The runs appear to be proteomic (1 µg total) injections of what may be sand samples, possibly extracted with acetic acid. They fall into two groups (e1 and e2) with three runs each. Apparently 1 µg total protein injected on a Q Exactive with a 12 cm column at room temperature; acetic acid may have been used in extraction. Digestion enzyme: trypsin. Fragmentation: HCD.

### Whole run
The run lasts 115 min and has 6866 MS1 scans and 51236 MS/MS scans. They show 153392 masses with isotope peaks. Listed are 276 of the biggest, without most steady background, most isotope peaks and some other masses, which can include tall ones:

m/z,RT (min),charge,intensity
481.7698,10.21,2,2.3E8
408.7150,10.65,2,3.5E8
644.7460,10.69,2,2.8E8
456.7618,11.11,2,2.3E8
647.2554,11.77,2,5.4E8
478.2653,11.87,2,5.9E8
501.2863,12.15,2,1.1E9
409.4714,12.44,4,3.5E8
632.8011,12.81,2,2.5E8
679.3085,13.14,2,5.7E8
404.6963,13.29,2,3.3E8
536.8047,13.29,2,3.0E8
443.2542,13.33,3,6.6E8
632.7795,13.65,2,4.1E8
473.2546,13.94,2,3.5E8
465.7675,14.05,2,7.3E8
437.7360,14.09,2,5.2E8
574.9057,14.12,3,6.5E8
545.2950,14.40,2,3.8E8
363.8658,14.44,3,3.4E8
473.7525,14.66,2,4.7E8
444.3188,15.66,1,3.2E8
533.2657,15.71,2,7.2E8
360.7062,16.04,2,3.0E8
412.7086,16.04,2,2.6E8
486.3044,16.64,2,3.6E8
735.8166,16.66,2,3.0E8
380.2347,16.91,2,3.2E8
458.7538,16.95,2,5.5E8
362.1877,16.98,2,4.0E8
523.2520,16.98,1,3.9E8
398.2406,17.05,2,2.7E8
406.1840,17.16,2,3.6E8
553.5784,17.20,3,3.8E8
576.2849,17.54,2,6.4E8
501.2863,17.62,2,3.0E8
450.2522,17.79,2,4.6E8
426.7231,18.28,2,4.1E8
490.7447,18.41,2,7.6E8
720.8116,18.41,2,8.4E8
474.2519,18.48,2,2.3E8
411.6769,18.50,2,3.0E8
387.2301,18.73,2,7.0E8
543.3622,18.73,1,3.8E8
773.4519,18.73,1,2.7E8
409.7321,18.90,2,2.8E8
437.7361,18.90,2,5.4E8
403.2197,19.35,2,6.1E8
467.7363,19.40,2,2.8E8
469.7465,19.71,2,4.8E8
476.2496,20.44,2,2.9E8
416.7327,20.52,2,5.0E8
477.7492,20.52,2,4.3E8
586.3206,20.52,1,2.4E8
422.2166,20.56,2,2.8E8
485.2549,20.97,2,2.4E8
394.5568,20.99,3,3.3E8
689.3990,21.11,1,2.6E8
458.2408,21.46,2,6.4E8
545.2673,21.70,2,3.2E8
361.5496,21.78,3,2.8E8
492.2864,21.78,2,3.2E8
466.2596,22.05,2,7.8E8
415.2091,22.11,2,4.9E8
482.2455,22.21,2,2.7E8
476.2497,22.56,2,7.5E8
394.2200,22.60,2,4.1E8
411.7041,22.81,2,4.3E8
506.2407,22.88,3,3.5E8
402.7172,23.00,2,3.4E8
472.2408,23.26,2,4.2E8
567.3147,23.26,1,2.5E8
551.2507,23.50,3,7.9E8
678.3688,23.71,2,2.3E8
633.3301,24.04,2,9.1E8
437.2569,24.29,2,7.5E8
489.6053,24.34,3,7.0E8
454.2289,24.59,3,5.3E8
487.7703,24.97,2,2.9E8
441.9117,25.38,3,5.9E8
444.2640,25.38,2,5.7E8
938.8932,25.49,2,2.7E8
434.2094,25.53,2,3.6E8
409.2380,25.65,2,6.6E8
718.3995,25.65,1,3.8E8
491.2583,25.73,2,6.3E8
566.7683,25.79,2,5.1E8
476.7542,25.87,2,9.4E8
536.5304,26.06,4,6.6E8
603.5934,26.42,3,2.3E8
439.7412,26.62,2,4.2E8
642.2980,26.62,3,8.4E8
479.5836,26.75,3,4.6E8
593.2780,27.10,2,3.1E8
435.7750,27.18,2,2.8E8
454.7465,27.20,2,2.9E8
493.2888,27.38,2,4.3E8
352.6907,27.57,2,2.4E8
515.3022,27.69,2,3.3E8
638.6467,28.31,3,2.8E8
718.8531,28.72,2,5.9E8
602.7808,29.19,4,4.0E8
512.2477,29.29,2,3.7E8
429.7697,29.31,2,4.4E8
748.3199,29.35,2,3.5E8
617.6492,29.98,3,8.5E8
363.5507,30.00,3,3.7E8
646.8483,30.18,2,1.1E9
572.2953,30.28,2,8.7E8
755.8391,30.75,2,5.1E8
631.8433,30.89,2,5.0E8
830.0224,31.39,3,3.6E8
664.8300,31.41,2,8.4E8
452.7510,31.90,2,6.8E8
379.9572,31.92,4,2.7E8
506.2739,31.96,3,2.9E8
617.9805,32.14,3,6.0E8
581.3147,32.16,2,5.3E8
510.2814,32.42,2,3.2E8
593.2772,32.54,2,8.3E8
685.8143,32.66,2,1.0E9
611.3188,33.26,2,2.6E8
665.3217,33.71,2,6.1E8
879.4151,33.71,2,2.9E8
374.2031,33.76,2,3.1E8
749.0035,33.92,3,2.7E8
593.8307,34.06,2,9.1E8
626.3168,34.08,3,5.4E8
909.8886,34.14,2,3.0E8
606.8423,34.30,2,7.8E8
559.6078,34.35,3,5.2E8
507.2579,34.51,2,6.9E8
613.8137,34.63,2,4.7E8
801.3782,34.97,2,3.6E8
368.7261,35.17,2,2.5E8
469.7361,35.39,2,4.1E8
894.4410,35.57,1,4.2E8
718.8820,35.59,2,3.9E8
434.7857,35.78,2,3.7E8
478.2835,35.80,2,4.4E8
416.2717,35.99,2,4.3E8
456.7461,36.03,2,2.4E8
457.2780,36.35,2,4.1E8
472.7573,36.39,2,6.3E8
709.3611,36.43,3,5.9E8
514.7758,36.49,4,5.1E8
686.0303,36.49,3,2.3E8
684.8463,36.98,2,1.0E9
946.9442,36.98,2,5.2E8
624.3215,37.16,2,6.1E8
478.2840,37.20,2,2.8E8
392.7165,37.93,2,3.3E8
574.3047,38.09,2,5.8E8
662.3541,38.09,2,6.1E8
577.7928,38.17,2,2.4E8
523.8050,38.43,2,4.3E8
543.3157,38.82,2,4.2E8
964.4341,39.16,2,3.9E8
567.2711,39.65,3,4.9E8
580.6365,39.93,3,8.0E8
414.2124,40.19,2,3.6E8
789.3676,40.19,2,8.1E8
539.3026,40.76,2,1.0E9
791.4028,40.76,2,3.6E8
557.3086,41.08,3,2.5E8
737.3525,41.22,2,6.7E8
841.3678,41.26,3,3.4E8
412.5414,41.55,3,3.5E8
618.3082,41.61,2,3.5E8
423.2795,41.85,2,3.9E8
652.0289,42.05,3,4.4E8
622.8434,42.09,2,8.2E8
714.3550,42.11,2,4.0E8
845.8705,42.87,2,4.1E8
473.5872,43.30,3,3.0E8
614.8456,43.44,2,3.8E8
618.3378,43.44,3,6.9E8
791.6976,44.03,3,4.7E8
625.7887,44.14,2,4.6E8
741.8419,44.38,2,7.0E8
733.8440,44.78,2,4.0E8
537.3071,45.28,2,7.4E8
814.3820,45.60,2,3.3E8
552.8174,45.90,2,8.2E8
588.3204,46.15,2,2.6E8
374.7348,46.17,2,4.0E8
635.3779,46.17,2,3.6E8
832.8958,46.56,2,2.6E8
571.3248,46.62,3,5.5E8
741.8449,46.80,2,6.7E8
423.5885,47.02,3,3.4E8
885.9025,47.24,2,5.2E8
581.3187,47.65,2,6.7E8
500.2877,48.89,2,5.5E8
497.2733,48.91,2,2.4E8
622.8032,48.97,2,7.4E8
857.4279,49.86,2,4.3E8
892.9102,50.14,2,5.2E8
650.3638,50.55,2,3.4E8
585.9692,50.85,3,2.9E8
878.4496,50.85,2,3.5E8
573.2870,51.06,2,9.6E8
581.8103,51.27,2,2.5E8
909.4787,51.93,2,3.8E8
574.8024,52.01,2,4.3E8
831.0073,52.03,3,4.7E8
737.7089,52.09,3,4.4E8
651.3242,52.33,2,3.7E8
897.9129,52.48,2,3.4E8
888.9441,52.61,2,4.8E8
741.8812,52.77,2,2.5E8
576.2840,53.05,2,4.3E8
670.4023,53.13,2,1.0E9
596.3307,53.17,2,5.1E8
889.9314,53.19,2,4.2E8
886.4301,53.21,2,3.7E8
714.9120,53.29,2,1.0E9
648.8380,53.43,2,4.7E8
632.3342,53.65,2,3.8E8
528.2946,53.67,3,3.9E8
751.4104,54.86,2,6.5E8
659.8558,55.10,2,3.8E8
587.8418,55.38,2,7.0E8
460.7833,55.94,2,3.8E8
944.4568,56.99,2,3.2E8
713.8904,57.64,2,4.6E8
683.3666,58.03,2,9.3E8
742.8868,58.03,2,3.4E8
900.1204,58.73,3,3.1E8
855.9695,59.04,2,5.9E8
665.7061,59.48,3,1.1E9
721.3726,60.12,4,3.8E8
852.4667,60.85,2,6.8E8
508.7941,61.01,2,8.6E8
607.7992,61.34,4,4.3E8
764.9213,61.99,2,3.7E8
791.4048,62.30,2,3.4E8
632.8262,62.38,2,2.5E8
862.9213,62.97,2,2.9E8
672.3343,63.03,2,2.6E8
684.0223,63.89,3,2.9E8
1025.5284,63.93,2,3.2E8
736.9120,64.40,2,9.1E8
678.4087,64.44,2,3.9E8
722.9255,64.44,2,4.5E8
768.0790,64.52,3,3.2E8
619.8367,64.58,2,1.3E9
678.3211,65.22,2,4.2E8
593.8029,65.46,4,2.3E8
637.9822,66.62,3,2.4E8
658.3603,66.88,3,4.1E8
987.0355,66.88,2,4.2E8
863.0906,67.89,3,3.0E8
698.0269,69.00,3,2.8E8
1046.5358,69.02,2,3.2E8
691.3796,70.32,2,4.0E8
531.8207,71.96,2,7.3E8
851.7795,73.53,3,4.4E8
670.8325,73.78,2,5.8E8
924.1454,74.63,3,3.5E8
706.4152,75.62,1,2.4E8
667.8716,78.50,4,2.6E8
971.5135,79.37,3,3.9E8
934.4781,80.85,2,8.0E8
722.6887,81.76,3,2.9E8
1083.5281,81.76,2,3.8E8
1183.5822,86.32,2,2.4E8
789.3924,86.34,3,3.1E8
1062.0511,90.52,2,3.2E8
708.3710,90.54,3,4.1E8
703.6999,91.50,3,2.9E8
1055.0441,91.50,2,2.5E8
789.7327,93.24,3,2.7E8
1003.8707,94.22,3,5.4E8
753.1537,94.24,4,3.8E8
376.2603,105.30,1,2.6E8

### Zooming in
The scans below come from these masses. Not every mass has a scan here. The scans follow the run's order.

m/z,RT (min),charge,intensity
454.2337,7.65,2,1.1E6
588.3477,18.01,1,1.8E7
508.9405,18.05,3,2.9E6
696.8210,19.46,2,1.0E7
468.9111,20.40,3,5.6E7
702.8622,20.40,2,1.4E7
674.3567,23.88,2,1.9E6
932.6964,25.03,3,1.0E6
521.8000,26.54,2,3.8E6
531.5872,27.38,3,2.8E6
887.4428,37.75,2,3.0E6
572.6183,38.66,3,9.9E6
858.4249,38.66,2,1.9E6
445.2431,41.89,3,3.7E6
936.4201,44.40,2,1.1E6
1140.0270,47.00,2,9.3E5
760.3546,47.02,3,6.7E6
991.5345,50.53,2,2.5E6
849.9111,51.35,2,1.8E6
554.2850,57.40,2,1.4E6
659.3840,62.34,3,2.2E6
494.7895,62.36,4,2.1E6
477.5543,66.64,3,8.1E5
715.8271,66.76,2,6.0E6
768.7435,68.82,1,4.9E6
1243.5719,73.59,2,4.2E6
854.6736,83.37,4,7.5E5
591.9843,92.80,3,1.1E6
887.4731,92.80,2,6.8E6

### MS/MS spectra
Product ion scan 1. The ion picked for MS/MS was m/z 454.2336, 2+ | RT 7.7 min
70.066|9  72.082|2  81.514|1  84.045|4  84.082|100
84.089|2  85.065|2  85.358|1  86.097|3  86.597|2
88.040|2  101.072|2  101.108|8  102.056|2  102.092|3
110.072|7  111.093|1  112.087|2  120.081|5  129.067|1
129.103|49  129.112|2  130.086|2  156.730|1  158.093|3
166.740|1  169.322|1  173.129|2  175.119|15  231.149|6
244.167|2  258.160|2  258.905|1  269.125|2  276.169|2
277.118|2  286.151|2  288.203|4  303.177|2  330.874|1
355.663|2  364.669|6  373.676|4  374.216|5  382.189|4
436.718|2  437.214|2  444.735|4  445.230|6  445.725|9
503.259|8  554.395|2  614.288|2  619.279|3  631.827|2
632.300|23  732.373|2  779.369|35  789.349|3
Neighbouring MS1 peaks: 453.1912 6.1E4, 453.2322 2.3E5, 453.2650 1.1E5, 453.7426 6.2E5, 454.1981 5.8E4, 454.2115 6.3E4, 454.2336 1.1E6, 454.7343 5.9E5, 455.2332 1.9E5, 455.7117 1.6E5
Suggested sequence: KFEEAQR, 0.90
Marked peaks: y1 175.119 | y2 303.177 | y3 374.216 | y4 503.259 | y5 632.300 | y6 779.369 | b2 276.169 | y1-NH3 158.093 | y2-NH3 286.151 | y5-H2O 614.288 | b2-H2O 258.160 | a1 101.108 | precursor-H2O++ 445.230 | precursor-NH3++ 445.725 | imm. E-H2O 84.045 | imm. K-NH3 84.082 | imm. Q 101.072 | imm. E 102.056 | imm. R-NH3 112.087 | imm. F 120.081 | imm. R 129.112

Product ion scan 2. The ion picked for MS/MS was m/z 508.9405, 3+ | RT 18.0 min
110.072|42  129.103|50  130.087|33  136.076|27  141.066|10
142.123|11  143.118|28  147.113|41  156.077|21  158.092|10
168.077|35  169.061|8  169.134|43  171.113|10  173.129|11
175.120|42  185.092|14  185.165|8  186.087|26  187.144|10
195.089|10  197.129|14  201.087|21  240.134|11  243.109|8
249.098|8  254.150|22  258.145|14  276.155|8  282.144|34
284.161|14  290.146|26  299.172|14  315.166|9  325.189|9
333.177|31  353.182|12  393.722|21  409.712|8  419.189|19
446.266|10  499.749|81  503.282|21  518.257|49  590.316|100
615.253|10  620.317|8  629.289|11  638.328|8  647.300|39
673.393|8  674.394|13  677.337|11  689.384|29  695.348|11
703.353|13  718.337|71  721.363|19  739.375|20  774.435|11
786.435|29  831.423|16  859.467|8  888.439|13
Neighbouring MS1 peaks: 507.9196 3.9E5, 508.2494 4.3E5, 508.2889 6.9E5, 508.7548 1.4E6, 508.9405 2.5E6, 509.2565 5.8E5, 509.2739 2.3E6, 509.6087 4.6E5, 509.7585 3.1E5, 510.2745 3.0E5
Suggested sequence: LTQHGTTPVSGLGEK, 0.99
Marked peaks: y1 147.113 | y2 276.155 | y3 333.177 | y4 446.266 | y5 503.282 | y6 590.316 | y7 689.384 | y8 786.435 | y8++ 393.722 | b6 638.328 | b7 739.375 | y1-H2O 129.103 | y1-NH3 130.087 | y2-H2O 258.145 | y3-H2O 315.166 | b2-H2O 197.129 | b3-H2O 325.189 | b6-H2O 620.317 | b7-H2O 721.363 | b8-H2O++ 409.712 | a2 187.144 | PVS internal 284.161 | imm. H 110.072

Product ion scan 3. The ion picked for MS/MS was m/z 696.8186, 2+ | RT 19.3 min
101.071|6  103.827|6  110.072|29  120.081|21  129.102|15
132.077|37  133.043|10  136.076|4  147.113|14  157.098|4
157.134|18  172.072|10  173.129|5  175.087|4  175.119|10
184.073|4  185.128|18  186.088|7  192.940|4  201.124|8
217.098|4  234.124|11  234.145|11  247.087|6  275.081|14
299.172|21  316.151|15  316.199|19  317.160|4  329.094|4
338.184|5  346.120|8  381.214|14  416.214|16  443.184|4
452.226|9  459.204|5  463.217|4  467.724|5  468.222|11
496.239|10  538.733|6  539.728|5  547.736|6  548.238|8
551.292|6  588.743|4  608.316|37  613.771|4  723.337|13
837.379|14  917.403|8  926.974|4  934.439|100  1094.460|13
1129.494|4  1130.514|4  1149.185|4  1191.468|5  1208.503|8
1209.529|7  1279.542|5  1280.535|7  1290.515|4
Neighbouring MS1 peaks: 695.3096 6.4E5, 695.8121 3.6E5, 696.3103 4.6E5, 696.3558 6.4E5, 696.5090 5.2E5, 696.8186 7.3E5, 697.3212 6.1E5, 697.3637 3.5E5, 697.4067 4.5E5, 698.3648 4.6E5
Suggested sequence: IANC[Carbamidomethyl]PNDGVNYR, 0.99
Marked peaks: y1 175.119 | y2 338.184 | y3 452.226 | y4 551.292 | y5 608.316 | y6 723.337 | y7 837.379 | y8 934.439 | y8++ 467.724 | y9 1094.460 | y9++ 547.736 | y10 1208.503 | y11 1279.542 | b2 185.128 | b3 299.172 | b4 459.204 | y8-NH3 917.403 | y9-H2O++ 538.733 | y10-NH3 1191.468 | a2 157.134 | GV-CO internal 129.102 | GV internal 157.098 | AN internal 186.088 | NC[Carbamidomethyl]-CO internal 247.087 | NC[Carbamidomethyl] internal 275.081 | ANC[Carbamidomethyl] internal 346.120 | imm. C(cam) 133.043 | imm. Y 136.076 | y9++ iso1 548.238 | y11 iso1 1280.535

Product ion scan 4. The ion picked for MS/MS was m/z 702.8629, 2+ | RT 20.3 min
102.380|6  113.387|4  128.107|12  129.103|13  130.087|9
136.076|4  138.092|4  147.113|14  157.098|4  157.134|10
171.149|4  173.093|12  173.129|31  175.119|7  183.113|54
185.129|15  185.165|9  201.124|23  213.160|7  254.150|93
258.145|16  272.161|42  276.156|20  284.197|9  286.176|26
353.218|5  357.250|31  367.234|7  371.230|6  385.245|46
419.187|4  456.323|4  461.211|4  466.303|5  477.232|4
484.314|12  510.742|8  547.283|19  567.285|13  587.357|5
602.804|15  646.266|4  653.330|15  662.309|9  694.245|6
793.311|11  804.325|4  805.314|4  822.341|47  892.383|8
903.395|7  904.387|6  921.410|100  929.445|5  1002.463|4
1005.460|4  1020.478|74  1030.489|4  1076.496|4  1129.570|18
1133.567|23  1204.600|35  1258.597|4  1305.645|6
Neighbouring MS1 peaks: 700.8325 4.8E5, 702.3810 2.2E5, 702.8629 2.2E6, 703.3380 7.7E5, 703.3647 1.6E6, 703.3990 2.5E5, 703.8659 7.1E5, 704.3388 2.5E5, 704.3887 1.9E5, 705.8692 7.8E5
Suggested sequence: VTALVVC[Carbamidomethyl]DRDEK, 0.99
Marked peaks: y1 147.113 | y2 276.156 | y4 547.283 | y5 662.309 | y6 822.341 | y7 921.410 | y7++ 461.211 | y8 1020.478 | y8++ 510.742 | y9 1133.567 | y9++ 567.285 | y10 1204.600 | y10++ 602.804 | y11 1305.645 | y11++ 653.330 | b2 201.124 | b3 272.161 | b4 385.245 | b5 484.314 | b10 1129.570 | y1-H2O 129.103 | y1-NH3 130.087 | y2-H2O 258.145 | y6-H2O 804.325 | y6-NH3 805.314 | y7-H2O 903.395 | y7-NH3 904.387 | y8-H2O 1002.463 | b2-H2O 183.113 | b3-H2O 254.150 | b4-H2O 367.234 | b5-H2O 466.303 | a2 173.129 | a4 357.250 | AL-CO internal 157.134 | TA internal 173.093 | AL internal 185.129 | LV-CO internal 185.165 | LV internal 213.160 | ALV internal 284.197 | TAL internal 286.176

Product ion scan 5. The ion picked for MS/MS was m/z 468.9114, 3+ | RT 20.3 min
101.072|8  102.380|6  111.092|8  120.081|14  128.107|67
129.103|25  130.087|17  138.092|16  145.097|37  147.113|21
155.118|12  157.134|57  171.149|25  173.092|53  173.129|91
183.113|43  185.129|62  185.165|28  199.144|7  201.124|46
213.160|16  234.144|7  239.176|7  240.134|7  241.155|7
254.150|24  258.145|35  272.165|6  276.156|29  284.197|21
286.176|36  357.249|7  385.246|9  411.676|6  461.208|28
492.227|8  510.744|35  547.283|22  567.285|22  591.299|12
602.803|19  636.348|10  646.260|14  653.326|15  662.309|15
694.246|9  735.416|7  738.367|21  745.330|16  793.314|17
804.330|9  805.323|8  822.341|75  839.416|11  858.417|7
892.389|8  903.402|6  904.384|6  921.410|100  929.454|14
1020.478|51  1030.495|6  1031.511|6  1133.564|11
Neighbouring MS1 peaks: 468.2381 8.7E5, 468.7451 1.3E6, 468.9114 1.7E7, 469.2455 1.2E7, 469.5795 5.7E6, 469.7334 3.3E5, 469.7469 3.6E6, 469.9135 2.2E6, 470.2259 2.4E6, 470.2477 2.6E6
The same neutral mass as scan 4, in a different charge state and at about the same time. Recurring here: scan 4's y7, y7++, y8, y8++, y9, y9++, y10++ and y11++.
Suggested sequence: VTALVVC[Carbamidomethyl]DRDEK, 0.99
Marked peaks: y1 147.113 | y2 276.156 | y4 547.283 | y5 662.309 | y6 822.341 | y6++ 411.676 | y7 921.410 | y7++ 461.208 | y8 1020.478 | y8++ 510.744 | y9 1133.564 | y9++ 567.285 | y10++ 602.803 | y11++ 653.326 | b2 201.124 | b4 385.246 | y1-H2O 129.103 | y1-NH3 130.087 | y2-H2O 258.145 | y6-H2O 804.330 | y7-H2O 903.402 | y7-NH3 904.384 | b2-H2O 183.113 | b3-H2O 254.150 | a2 173.129 | a4 357.249 | TA-CO internal 145.097 | AL-CO internal 157.134 | VV-CO internal 171.149 | TA internal 173.092 | AL internal 185.129 | LV-CO internal 185.165 | VV internal 199.144 | LV internal 213.160 | ALV internal 284.197 | TAL internal 286.176
Apparently also in the isolation window: VTFVEESK, 2+, precursor 469.75. Ions: y2 234.144 | y4 492.227 | y5 591.299 | y6 738.367 | y7 839.416

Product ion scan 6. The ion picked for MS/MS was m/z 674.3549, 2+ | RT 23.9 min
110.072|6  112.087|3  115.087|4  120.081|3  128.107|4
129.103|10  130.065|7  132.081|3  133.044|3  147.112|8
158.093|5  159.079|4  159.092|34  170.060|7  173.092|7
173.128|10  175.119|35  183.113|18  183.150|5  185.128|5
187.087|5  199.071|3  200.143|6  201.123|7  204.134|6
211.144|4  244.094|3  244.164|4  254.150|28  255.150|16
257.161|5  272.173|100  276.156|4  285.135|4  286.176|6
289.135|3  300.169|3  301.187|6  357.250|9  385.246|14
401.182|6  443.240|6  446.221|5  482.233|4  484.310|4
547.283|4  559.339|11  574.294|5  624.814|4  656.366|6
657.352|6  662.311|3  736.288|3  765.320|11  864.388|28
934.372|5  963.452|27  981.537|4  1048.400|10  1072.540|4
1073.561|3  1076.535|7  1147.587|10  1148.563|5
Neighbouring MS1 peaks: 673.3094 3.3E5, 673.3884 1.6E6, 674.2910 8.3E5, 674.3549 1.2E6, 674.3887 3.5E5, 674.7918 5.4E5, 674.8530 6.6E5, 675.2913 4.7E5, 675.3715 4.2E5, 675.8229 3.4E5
Against scan 4, this peptide measures about 57.02 Da lighter. Shared peaks include that scan's b2, b4, b5, y1, y2, y4 and y5. Moved by the same mass, divided by the ion's charge: that scan's b10 to 1072.540, y6 to 765.320, y7 to 864.388, y8 to 963.452, y8++ to 482.233.
Suggested sequence: VTALVVCDRDEK, 0.99
Marked peaks: y1 147.112 | y2 276.156 | y4 547.283 | y5 662.311 | y6 765.320 | y7 864.388 | y8 963.452 | y8++ 482.233 | y9 1076.535 | y10 1147.587 | y10++ 574.294 | y11++ 624.814 | b2 201.123 | b4 385.246 | b5 484.310 | b10 1072.540 | y1-H2O 129.103 | b2-H2O 183.113 | b3-H2O 254.150 | a2 173.128 | a3 244.164 | a4 357.250 | TAL internal 286.176 | imm. R-NH3 112.087

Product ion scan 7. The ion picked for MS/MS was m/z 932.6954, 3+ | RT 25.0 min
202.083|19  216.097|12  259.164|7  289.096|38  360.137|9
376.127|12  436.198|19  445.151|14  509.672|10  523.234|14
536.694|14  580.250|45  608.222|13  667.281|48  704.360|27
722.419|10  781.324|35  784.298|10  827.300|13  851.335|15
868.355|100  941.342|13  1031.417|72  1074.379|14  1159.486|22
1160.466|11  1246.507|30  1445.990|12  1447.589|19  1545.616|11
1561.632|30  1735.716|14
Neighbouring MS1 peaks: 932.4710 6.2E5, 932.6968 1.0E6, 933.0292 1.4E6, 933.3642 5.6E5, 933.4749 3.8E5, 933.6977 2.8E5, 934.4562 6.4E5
Suggested sequence: C[Carbamidomethyl]QSSYSNNMYNSNSQYSNSGSTC[Carbamidomethyl]R, 0.99
Marked peaks: y3 436.198 | y4 523.234 | y5 580.250 | y6 667.281 | y7 781.324 | y8 868.355 | y9 1031.417 | y10 1159.486 | y11 1246.507 | y13 1447.589 | y14 1561.632 | b2 289.096 | b3 376.127 | b7 827.300 | b8 941.342 | y8-NH3 851.335 | b4-H2O 445.151 | b5-H2O 608.222 | SN internal 202.083 | QS internal 216.097

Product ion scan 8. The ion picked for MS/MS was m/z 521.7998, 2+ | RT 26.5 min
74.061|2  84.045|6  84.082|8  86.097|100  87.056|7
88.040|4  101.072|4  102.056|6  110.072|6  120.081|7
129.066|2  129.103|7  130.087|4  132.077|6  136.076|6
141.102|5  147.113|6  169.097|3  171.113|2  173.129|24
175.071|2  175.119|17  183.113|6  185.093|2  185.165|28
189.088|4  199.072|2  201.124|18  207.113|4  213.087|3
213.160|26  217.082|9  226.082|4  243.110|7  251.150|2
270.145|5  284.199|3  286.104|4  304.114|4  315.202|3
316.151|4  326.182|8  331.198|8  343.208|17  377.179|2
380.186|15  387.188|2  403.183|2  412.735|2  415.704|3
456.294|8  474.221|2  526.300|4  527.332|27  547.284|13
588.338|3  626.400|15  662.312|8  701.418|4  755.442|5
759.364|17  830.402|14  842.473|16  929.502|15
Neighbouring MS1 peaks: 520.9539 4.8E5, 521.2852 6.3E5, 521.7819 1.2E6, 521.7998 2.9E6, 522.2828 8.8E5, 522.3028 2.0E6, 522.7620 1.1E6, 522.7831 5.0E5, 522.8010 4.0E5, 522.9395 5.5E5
Suggested sequence: ISSEVAIPAR, 0.99
Marked peaks: y1 175.119 | y3 343.208 | y4 456.294 | y5 527.332 | y6 626.400 | y7 755.442 | y8 842.473 | y9 929.502 | b2 201.124 | y3-NH3 326.182 | y8-H2O++ 412.735 | b2-H2O 183.113 | b3-H2O 270.145 | a2 173.129 | PA-CO internal 141.102 | PA internal 169.097 | VA internal 171.113 | SS internal 175.071 | SE-CO internal 189.088 | SE-H2O internal 199.072 | SE internal 217.082 | SSE-H2O internal 286.104 | SSE internal 304.114 | SEV internal 316.151 | SEVA internal 387.188 | SSEV internal 403.183 | imm. E-H2O 84.045 | imm. L/I 86.097 | imm. E 102.056
Apparently also in the isolation window: IVAPDGLSDR, 2+, precursor 521.78. Ions: b2 213.160 | b3 284.199 | y3 377.179 | y5 547.284 | y6 662.312 | y7 759.364 | y8 830.402

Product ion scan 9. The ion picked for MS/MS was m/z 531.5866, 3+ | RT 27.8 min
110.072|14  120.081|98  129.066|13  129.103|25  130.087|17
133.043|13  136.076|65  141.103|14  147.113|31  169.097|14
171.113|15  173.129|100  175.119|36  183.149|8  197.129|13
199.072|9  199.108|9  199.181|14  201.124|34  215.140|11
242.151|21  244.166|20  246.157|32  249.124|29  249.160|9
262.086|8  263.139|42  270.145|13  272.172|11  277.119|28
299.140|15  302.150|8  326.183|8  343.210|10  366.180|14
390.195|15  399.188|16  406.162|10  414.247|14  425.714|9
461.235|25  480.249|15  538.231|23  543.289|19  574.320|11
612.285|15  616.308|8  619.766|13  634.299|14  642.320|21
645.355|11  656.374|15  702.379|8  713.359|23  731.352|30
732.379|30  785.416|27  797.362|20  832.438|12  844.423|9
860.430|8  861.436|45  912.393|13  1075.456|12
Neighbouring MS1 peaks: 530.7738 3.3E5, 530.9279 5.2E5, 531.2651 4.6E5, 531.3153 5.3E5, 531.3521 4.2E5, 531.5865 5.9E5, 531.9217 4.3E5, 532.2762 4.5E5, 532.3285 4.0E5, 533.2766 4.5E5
Suggested sequence: GALIYYDGQHNDAR, 0.99
Marked peaks: y1 175.119 | y2 246.157 | y5 612.285 | y7 797.362 | y7++ 399.188 | y8 912.393 | y9 1075.456 | y9++ 538.231 | y10++ 619.766 | b2 129.066 | b3 242.151 | imm. H 110.072 | imm. Y 136.076
Apparently also in the isolation window: SIESAIANEK, 2+, precursor 531.28. Ions: y1 147.113 | b2 201.124 | y4 461.235 | y5 574.320 | y6 645.355 | y8 861.436

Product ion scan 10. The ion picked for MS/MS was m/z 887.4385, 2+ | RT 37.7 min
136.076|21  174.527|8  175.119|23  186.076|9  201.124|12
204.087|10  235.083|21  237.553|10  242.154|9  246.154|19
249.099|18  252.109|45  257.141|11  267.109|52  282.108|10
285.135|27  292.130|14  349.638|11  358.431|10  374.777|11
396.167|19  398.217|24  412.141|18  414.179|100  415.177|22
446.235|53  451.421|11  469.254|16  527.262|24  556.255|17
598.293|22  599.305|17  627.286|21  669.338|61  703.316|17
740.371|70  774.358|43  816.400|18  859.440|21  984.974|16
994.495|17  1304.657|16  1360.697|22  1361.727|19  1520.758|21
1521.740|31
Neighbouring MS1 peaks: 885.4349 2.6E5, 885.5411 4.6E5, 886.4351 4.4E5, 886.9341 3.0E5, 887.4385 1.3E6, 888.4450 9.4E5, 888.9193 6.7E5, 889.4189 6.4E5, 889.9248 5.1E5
Suggested sequence: NHC[Carbamidomethyl]GPVIGYAELTNAR at M+2, 0.75
Marked peaks: y1 175.119 | y2 246.154 | y9 994.495 | y14 1520.758 | b2 252.109 | b3 412.141 | b2-NH3 235.083 | imm. Y 136.076

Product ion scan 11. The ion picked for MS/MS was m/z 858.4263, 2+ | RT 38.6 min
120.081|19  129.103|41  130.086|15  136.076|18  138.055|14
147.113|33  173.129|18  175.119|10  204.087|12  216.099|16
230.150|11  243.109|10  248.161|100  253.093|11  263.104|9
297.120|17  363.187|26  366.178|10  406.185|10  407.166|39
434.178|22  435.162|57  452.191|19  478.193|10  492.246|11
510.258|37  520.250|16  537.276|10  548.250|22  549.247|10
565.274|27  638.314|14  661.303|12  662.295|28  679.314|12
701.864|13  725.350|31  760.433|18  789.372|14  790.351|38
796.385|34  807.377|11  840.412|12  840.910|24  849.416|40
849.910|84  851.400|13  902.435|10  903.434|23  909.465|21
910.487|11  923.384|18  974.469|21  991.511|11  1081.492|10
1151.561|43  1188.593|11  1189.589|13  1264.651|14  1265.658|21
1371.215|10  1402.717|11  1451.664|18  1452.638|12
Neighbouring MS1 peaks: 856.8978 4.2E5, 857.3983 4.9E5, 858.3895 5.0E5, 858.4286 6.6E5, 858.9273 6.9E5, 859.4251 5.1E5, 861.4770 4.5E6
Suggested sequence: QADHLNQLASQFDTK, 0.99
Marked peaks: y1 147.113 | y2 248.161 | y3 363.187 | y4 510.258 | y5 638.314 | y6 725.350 | y7 796.385 | y8 909.465 | y10 1151.561 | y11 1264.651 | b4 452.191 | b5 565.274 | b6 679.314 | b7 807.377 | b9 991.511 | y1-H2O 129.103 | y1-NH3 130.086 | y2-H2O 230.150 | y4-H2O 492.246 | b3-H2O 297.120 | b4-H2O 434.178 | b4-NH3 435.162 | b5-NH3 548.250 | b6-H2O 661.303 | b6-NH3 662.295 | b7-H2O 789.372 | b7-NH3 790.351 | b8-H2O 902.435 | b8-NH3 903.434 | b9-NH3 974.469 | b11-H2O 1188.593 | b13-NH3 1451.664 | a5 537.276 | precursor-H2O++ 849.416 | precursor-NH3++ 849.910 | SQ internal 216.099 | NQ internal 243.109 | DH internal 253.093 | FD internal 263.104 | DHL internal 366.178 | SQFD internal 478.193 | imm. F 120.081 | b11-H2O iso1 1189.589 | y11 iso1 1265.658

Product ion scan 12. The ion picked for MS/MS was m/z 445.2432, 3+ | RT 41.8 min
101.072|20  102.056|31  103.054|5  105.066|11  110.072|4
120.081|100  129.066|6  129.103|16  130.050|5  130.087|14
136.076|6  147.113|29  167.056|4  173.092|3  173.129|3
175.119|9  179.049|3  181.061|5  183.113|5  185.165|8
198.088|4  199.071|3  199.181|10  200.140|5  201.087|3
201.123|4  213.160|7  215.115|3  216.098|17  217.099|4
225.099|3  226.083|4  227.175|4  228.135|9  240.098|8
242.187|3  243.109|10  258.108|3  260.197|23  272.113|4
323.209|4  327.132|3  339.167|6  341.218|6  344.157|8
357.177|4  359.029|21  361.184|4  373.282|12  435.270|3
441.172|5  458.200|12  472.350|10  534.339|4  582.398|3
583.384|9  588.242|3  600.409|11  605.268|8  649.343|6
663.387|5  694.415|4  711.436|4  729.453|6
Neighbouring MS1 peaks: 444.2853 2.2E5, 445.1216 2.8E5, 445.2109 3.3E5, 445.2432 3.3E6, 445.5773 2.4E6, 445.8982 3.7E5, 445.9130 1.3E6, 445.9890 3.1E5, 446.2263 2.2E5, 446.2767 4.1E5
Suggested sequence: SQQNFEQVILK, 0.99
Marked peaks: y1 147.113 | y2 260.197 | y3 373.282 | y4 472.350 | y5 600.409 | y6 729.453 | b2 216.098 | b3 344.157 | b4 458.200 | b5 605.268 | y1-H2O 129.103 | y1-NH3 130.087 | y2-H2O 242.187 | y5-NH3 583.384 | y6-H2O 711.436 | b2-H2O 198.088 | b2-NH3 199.071 | b3-NH3 327.132 | b4-NH3 441.172 | b5-NH3 588.242 | VI-CO internal 185.165 | IL-CO internal 199.181 | QV-CO internal 200.140 | VI internal 213.160 | QN-CO internal 215.115 | IL internal 227.175 | QV internal 228.135 | EQ-H2O internal 240.098 | QN internal 243.109 | EQ internal 258.108 | EQV-H2O internal 339.167 | QVI internal 341.218 | EQV internal 357.177 | imm. Q 101.072 | imm. E 102.056 | imm. F 120.081

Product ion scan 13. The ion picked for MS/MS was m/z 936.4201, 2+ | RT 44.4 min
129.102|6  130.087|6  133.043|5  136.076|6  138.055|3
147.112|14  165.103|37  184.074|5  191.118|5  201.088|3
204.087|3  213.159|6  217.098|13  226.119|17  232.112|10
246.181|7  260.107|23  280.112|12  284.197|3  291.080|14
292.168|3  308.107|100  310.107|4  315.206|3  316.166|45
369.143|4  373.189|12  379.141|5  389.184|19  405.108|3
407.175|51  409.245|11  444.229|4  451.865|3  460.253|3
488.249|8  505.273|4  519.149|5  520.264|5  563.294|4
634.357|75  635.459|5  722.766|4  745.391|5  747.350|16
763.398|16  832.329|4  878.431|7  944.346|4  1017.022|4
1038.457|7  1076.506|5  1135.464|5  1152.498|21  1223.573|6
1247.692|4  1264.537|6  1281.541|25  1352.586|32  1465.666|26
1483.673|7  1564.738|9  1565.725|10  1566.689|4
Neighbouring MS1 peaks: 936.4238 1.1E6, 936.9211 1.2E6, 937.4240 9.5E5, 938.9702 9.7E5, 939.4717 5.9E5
Suggested sequence: FC[Carbamidomethyl]VLAENC[Carbamidomethyl]DEPQYVK, 0.99
Marked peaks: y1 147.112 | y2 246.181 | y3 409.245 | y5 634.357 | y6 763.398 | y7 878.431 | y8 1038.457 | y9 1152.498 | y10 1281.541 | y11 1352.586 | y12 1465.666 | y13 1564.738 | b2 308.107 | b3 407.175 | b4 520.264 | y1-H2O 129.102 | y1-NH3 130.087 | y6-H2O 745.391 | y9-NH3 1135.464 | a2 280.112 | AE internal 201.088 | VL internal 213.159 | PQ internal 226.119 | C[Carbamidomethyl]V-CO internal 232.112 | C[Carbamidomethyl]V internal 260.107 | VLA internal 284.197 | C[Carbamidomethyl]VL internal 373.189 | PQY internal 389.184 | C[Carbamidomethyl]DE internal 405.108 | C[Carbamidomethyl]VLA internal 444.229 | PQYV internal 488.249 | ENC[Carbamidomethyl]D internal 519.149 | imm. C(cam) 133.043 | imm. Y 136.076

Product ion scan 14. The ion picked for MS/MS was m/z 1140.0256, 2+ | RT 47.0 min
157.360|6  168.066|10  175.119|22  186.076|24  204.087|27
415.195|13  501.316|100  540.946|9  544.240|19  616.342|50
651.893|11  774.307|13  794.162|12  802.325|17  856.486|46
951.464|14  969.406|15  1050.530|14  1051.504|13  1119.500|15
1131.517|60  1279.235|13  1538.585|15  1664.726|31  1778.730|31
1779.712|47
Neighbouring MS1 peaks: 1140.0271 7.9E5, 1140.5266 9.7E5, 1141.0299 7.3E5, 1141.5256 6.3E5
Suggested sequence: REEEEEALNEVGYDDLGGVR, 0.90
Marked peaks: y1 175.119 | y5 501.316 | y6 616.342 | y9 951.464 | y10 1050.530 | b3 415.195 | b4 544.240 | b6 802.325 | b15 1778.730 | precursor-NH3++ 1131.517

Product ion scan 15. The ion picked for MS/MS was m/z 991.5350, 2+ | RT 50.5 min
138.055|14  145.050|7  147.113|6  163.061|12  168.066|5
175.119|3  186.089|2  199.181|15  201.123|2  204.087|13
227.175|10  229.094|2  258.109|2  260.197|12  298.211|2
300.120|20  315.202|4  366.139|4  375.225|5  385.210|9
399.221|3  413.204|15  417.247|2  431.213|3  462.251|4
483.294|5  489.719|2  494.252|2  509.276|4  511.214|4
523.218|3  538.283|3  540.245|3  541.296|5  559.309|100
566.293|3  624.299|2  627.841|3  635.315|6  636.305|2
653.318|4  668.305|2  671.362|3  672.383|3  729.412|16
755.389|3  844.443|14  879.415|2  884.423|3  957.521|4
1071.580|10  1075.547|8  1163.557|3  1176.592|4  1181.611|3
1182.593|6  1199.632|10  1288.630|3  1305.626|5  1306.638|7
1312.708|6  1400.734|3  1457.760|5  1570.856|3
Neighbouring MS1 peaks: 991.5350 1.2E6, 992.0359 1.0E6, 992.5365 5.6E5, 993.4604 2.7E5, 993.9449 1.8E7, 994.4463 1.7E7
Suggested sequence: LIANNGSIQNIDGIPSDIK, 0.99
Marked peaks: y1 147.113 | y2 260.197 | y3 375.225 | y4 462.251 | y5 559.309 | y6 672.383 | y7 729.412 | y8 844.443 | y9 957.521 | y10 1071.580 | y11 1199.632 | y12 1312.708 | b2 227.175 | b3 298.211 | y5-H2O 541.296 | y11-H2O 1181.611 | y11-NH3 1182.593 | b5-NH3 509.276 | b6-NH3 566.293 | b7-NH3 653.318 | a2 199.181 | SI internal 201.123 | NN internal 229.094 | PSD internal 300.120 | IDGI internal 399.221 | IPSD internal 413.204

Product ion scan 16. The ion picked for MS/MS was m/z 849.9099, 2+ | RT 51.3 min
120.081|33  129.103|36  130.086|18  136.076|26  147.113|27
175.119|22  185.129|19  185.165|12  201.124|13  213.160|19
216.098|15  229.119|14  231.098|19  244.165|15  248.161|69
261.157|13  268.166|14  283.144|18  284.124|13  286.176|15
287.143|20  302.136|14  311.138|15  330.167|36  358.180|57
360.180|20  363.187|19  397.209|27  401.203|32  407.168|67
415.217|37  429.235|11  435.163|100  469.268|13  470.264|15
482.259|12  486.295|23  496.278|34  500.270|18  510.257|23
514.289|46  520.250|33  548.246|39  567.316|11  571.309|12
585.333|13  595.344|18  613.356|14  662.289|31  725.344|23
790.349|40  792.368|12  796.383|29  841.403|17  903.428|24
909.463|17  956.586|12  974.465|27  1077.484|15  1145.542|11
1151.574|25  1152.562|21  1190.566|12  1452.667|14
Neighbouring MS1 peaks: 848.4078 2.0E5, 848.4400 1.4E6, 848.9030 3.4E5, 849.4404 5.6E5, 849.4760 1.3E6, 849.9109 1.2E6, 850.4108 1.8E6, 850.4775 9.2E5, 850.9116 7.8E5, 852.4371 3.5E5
Compared with scan 11, this peptide measures about 17.03 Da lighter. Recurring here: that scan's y1, y2, y3, y4, y6, y7, y8 and y10. Moved by the same mass: scan 11's b4 to 435.163, b5 to 548.246, b6 to 662.289, b7 to 790.349, b9 to 974.465.
Suggested sequence: [Gln->pyro-Glu]-QADHLNQLASQFDTK, 0.99
Marked peaks: y1 147.113 | y2 248.161 | y3 363.187 | y4 510.257 | y6 725.344 | y7 796.383 | y8 909.463 | y10 1151.574 | b4 435.163 | b5 548.246 | b6 662.289 | b7 790.349 | b8 903.428 | b9 974.465 | y1-H2O 129.103 | y1-NH3 130.086 | a4 407.168 | a5 520.250 | precursor-NH3++ 841.403 | imm. F 120.081

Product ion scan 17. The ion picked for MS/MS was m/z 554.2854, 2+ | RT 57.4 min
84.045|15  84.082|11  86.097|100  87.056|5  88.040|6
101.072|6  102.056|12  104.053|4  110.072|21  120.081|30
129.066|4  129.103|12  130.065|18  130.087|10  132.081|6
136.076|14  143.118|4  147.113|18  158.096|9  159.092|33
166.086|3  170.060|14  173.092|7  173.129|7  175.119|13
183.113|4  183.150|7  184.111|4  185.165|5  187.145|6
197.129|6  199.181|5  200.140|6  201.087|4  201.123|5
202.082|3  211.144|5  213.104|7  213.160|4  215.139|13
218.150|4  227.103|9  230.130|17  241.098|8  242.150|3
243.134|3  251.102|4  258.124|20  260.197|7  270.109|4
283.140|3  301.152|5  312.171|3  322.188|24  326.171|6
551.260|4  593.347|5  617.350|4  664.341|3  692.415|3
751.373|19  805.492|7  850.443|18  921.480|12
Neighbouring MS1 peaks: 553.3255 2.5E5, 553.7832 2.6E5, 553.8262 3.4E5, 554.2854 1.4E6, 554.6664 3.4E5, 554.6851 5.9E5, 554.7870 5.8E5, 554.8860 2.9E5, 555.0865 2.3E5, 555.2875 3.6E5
Suggested sequence: WAVSLNDFR, 0.99
Marked peaks: y1 175.119 | y2 322.188 | y4 551.260 | y5 664.341 | y6 751.373 | y7 850.443 | y8 921.480 | b2 258.124 | a2 230.130 | SL-CO internal 173.129 | SL-H2O internal 183.113 | SL internal 201.123 | imm. L/I 86.097 | imm. N 87.056 | imm. D 88.040 | imm. F 120.081 | imm. W 159.092

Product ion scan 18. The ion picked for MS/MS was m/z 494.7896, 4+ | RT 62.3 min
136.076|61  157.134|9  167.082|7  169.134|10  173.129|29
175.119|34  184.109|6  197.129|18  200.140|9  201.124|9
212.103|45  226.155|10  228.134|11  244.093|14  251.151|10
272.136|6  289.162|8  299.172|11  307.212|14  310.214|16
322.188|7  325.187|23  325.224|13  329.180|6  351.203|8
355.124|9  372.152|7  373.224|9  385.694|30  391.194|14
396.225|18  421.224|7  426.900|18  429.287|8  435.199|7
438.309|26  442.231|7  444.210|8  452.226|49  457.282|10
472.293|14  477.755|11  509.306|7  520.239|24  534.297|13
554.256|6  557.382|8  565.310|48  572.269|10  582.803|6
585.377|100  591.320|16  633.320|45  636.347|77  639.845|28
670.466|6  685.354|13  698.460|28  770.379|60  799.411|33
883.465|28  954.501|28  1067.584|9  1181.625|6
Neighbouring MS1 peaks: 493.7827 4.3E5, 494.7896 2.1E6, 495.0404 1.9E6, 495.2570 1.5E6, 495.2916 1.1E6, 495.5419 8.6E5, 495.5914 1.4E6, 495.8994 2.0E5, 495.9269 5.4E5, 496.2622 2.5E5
Suggested sequence: KPVLFIPNLAIHLETDR, 0.99
Marked peaks: y1 175.119 | y3 391.194 | y4 520.239 | y5 633.320 | y6 770.379 | y6++ 385.694 | y7 883.465 | y7++ 442.231 | y8 954.501 | y8++ 477.755 | y9 1067.584 | y9++ 534.297 | y10 1181.625 | y10++ 591.320 | y11++ 639.845 | y11+++ 426.900 | b2 226.155 | b3 325.224 | b4 438.309 | b5 585.377 | b6 698.460 | y2-H2O 272.136 | y10-NH3++ 582.803 | b3-H2O 307.212 | a5 557.382 | a6 670.466 | PV-CO internal 169.134 | PN-CO internal 184.109 | PV internal 197.129 | NL-CO internal 200.140 | PN internal 212.103 | NL internal 228.134 | IH internal 251.151 | NLA internal 299.172 | PVL internal 310.214 | AIH internal 322.188 | IPN internal 325.187 | PNLA internal 396.225 | PVLF internal 457.282 | PNLAI internal 509.306
Apparently also in the isolation window: SLQDQLYALYNR, 3+, precursor 495.26. Ions: b2 201.124 | y2 289.162 | b3 329.180 | b4 444.210 | y3 452.226 | y4 565.310 | b5 572.269 | y5 636.347 | b6 685.354 | y6 799.411

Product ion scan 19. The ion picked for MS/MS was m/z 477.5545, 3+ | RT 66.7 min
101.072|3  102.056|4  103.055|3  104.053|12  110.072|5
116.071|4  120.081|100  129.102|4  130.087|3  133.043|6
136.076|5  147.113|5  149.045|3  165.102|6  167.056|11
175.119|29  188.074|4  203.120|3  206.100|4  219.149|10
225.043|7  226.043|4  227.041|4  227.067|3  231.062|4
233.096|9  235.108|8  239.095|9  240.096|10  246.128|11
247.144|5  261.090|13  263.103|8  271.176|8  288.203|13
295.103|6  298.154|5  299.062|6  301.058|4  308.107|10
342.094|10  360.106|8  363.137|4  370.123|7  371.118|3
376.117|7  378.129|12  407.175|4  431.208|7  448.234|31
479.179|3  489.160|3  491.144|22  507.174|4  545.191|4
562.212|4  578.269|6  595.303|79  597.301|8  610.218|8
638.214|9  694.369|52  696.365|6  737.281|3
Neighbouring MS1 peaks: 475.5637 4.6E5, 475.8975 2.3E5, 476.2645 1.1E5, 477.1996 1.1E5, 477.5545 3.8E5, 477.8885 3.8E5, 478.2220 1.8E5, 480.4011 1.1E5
Suggested sequence: MEDDFVVFC[Carbamidomethyl]IR, 0.99
Marked peaks: y1 175.119 | y2 288.203 | y3 448.234 | y4 595.303 | y4++ 298.154 | y5 694.369 | b2 261.090 | b3 376.117 | b4 491.144 | b5 638.214 | b6 737.281 | y2-NH3 271.176 | y3-NH3 431.208 | a2 233.096 | a5 610.218 | FV-CO internal 219.149 | DD internal 231.062 | DF-CO internal 235.108 | FV internal 247.144 | DF internal 263.103 | FC[Carbamidomethyl] internal 308.107 | EDD-H2O internal 342.094 | EDD internal 360.106 | DDF internal 378.129 | VFC[Carbamidomethyl] internal 407.175 | EDDF internal 507.174 | imm. E 102.056 | imm. M 104.053 | imm. F 120.081 | imm. C(cam) 133.043

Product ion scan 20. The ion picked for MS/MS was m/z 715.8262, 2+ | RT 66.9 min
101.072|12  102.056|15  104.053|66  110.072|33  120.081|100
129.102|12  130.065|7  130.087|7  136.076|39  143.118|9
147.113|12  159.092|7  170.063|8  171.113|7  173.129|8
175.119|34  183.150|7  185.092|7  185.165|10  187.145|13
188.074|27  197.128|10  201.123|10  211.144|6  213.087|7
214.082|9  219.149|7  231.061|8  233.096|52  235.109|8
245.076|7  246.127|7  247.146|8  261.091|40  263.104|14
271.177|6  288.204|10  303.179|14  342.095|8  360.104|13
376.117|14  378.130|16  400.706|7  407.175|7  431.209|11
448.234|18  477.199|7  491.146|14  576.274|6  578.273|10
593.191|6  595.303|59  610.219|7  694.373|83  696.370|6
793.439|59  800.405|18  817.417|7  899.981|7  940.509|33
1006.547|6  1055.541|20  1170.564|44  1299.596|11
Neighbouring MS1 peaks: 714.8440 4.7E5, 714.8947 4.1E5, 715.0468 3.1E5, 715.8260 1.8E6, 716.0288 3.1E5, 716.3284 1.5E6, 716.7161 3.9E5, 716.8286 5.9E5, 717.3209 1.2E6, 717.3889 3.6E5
The same neutral mass as scan 19, at another charge and at about the same time. The peaks in common include scan 19's b2, b3, b4, y1, y2, y3, y4 and y5.
Suggested sequence: MEDDFVVFC[Carbamidomethyl]IR, 0.99
Marked peaks: y1 175.119 | y2 288.204 | y3 448.234 | y4 595.303 | y5 694.373 | y6 793.439 | y7 940.509 | y8 1055.541 | y9 1170.564 | y10 1299.596 | b2 261.091 | b3 376.117 | b4 491.146 | y2-NH3 271.177 | y3-NH3 431.209 | y4-NH3 578.273 | a2 233.096 | FV-CO internal 219.149 | DD internal 231.061 | DF-CO internal 235.109 | ED internal 245.076 | FV internal 247.146 | DF internal 263.104 | EDD-H2O internal 342.095 | EDD internal 360.104 | DDF internal 378.130 | VFC[Carbamidomethyl] internal 407.175 | DDFV internal 477.199 | imm. E 102.056 | imm. M 104.053 | imm. F 120.081

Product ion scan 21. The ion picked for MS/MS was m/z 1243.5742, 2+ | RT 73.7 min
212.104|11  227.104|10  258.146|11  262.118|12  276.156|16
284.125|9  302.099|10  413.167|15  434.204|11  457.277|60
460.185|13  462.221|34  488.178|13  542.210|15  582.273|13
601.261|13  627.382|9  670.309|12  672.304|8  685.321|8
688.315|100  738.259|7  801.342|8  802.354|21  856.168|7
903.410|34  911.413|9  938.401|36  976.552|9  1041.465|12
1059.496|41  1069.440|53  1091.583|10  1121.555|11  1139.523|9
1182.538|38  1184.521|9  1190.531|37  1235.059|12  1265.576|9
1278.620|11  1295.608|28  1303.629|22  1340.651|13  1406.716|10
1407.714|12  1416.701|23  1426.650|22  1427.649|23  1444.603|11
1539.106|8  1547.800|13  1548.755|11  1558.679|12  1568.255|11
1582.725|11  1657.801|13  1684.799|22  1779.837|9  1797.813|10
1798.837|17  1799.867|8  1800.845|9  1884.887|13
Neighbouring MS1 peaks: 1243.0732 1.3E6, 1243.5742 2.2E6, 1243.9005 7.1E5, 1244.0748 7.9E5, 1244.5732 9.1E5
Suggested sequence: DEGWLAEHMLIMGVTNPEGEEK at M+1, 0.99
Marked peaks: y2 276.156 | y4 462.221 | y6 688.315 | y7 802.354 | y8 903.410 | y10 1059.496 | y11 1190.531 | y12 1303.629 | y13 1416.701 | y15 1684.799 | y17 1884.887 | b3 302.099 | b4 488.178 | b5 601.261 | b6 672.304 | b7 801.342 | b8 938.401 | b9 1069.440 | b10 1182.538 | b11 1295.608 | b12 1426.650 | b14 1582.725 | b16 1797.813 | y2-H2O 258.146 | y6-H2O 670.309 | b16-H2O 1779.837 | a4 460.185 | NP internal 212.104 | PE internal 227.104 | PEG internal 284.125 | PEGE internal 413.167 | PEGEE internal 542.210 | b12 iso1 1427.649

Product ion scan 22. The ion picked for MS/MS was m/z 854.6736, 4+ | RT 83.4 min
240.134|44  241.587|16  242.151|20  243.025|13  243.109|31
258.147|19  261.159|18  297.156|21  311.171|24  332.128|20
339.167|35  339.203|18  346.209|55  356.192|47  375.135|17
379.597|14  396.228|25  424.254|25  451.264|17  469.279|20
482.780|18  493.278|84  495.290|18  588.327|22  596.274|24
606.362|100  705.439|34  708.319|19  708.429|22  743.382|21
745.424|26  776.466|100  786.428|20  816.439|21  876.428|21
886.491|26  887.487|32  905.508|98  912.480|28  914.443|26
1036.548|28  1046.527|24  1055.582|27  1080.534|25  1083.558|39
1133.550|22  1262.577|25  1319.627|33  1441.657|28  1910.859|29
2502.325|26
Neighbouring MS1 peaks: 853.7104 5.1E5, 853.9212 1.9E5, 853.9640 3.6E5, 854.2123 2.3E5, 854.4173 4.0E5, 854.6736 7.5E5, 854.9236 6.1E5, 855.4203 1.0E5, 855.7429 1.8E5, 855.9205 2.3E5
Suggested sequence: QNLLQSVLWDQHLAGSMDNGGNMEAVLFAQK at M+1, 0.80 / QNLLQSVLWDQHLAGSMDN[Deamidated]GGNMEAVLFAQK, 0.10
Marked peaks under the best match: y3 346.209 | y4 493.278 | y5 606.362 | y6 705.439 | y7 776.466 | y8 905.508 | y9 1036.548 | b2 243.109 | b3 356.192 | b4 469.279 | y2-NH3 258.147 | y8-H2O 887.487 | b3-NH3 339.167 | b4-H2O 451.264 | LQ internal 242.151 | LF internal 261.159 | MEA internal 332.128 | NME internal 375.135

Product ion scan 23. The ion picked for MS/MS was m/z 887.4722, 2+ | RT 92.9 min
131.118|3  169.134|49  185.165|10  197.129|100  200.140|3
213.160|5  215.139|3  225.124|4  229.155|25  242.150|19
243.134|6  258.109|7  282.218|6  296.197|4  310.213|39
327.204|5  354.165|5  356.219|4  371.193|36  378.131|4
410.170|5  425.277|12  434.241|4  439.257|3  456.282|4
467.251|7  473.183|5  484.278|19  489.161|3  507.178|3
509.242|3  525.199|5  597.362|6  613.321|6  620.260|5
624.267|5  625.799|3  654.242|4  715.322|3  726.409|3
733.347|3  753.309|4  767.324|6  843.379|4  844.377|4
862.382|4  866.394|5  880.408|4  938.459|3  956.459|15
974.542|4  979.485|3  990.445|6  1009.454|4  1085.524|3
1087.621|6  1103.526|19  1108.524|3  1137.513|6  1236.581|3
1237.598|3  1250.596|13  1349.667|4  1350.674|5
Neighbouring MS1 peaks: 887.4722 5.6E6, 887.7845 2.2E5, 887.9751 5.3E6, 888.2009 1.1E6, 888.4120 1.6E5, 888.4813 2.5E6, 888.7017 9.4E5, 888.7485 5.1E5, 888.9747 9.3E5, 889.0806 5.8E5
Suggested sequence: IQEILEDDFFVPVIP, 0.99
Marked peaks: y2 229.155 | y4 425.277 | b2 242.150 | b3 371.193 | b4 484.278 | b5 597.362 | b6 726.409 | b8 956.459 | b9 1103.526 | b10 1250.596 | b11 1349.667 | y3-H2O 310.213 | b2-NH3 225.124 | b3-NH3 354.165 | b4-NH3 467.251 | b9-H2O 1085.524 | a4 456.282 | VPV internal 296.197 | EIL internal 356.219 | DDF internal 378.131 | DFF internal 410.170 | DFFV internal 509.242 | DDFF internal 525.199 | b11 iso1 1350.674

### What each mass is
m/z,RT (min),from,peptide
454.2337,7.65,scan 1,KFEEAQR
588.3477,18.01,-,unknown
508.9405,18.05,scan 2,LTQHGTTPVSGLGEK
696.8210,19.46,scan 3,IANC[Carbamidomethyl]PNDGVNYR
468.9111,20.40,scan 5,VTALVVC[Carbamidomethyl]DRDEK
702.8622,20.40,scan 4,VTALVVC[Carbamidomethyl]DRDEK
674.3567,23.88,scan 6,VTALVVCDRDEK
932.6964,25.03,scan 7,C[Carbamidomethyl]QSSYSNNMYNSNSQYSNSGSTC[Carbamidomethyl]R
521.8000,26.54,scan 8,ISSEVAIPAR
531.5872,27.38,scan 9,GALIYYDGQHNDAR
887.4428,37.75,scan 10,NHC[Carbamidomethyl]GPVIGYAELTNAR at M+2 (uncertain)
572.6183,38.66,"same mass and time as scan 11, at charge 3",QADHLNQLASQFDTK
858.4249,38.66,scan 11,QADHLNQLASQFDTK
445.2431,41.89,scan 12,SQQNFEQVILK
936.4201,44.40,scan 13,FC[Carbamidomethyl]VLAENC[Carbamidomethyl]DEPQYVK
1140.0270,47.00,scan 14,REEEEEALNEVGYDDLGGVR
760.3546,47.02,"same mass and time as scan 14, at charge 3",REEEEEALNEVGYDDLGGVR
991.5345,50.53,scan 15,LIANNGSIQNIDGIPSDIK
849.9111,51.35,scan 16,[Gln->pyro-Glu]-QADHLNQLASQFDTK
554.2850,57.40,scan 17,WAVSLNDFR
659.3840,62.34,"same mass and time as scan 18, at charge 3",KPVLFIPNLAIHLETDR
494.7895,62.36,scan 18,KPVLFIPNLAIHLETDR
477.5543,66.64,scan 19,MEDDFVVFC[Carbamidomethyl]IR
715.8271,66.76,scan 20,MEDDFVVFC[Carbamidomethyl]IR
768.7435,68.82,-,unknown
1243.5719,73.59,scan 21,DEGWLAEHMLIMGVTNPEGEEK at M+1
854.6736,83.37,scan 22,QNLLQSVLWDQHLAGSMDNGGNMEAVLFAQK at M+1 (uncertain)
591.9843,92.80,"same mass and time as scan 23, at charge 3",IQEILEDDFFVPVIP
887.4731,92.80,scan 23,IQEILEDDFFVPVIP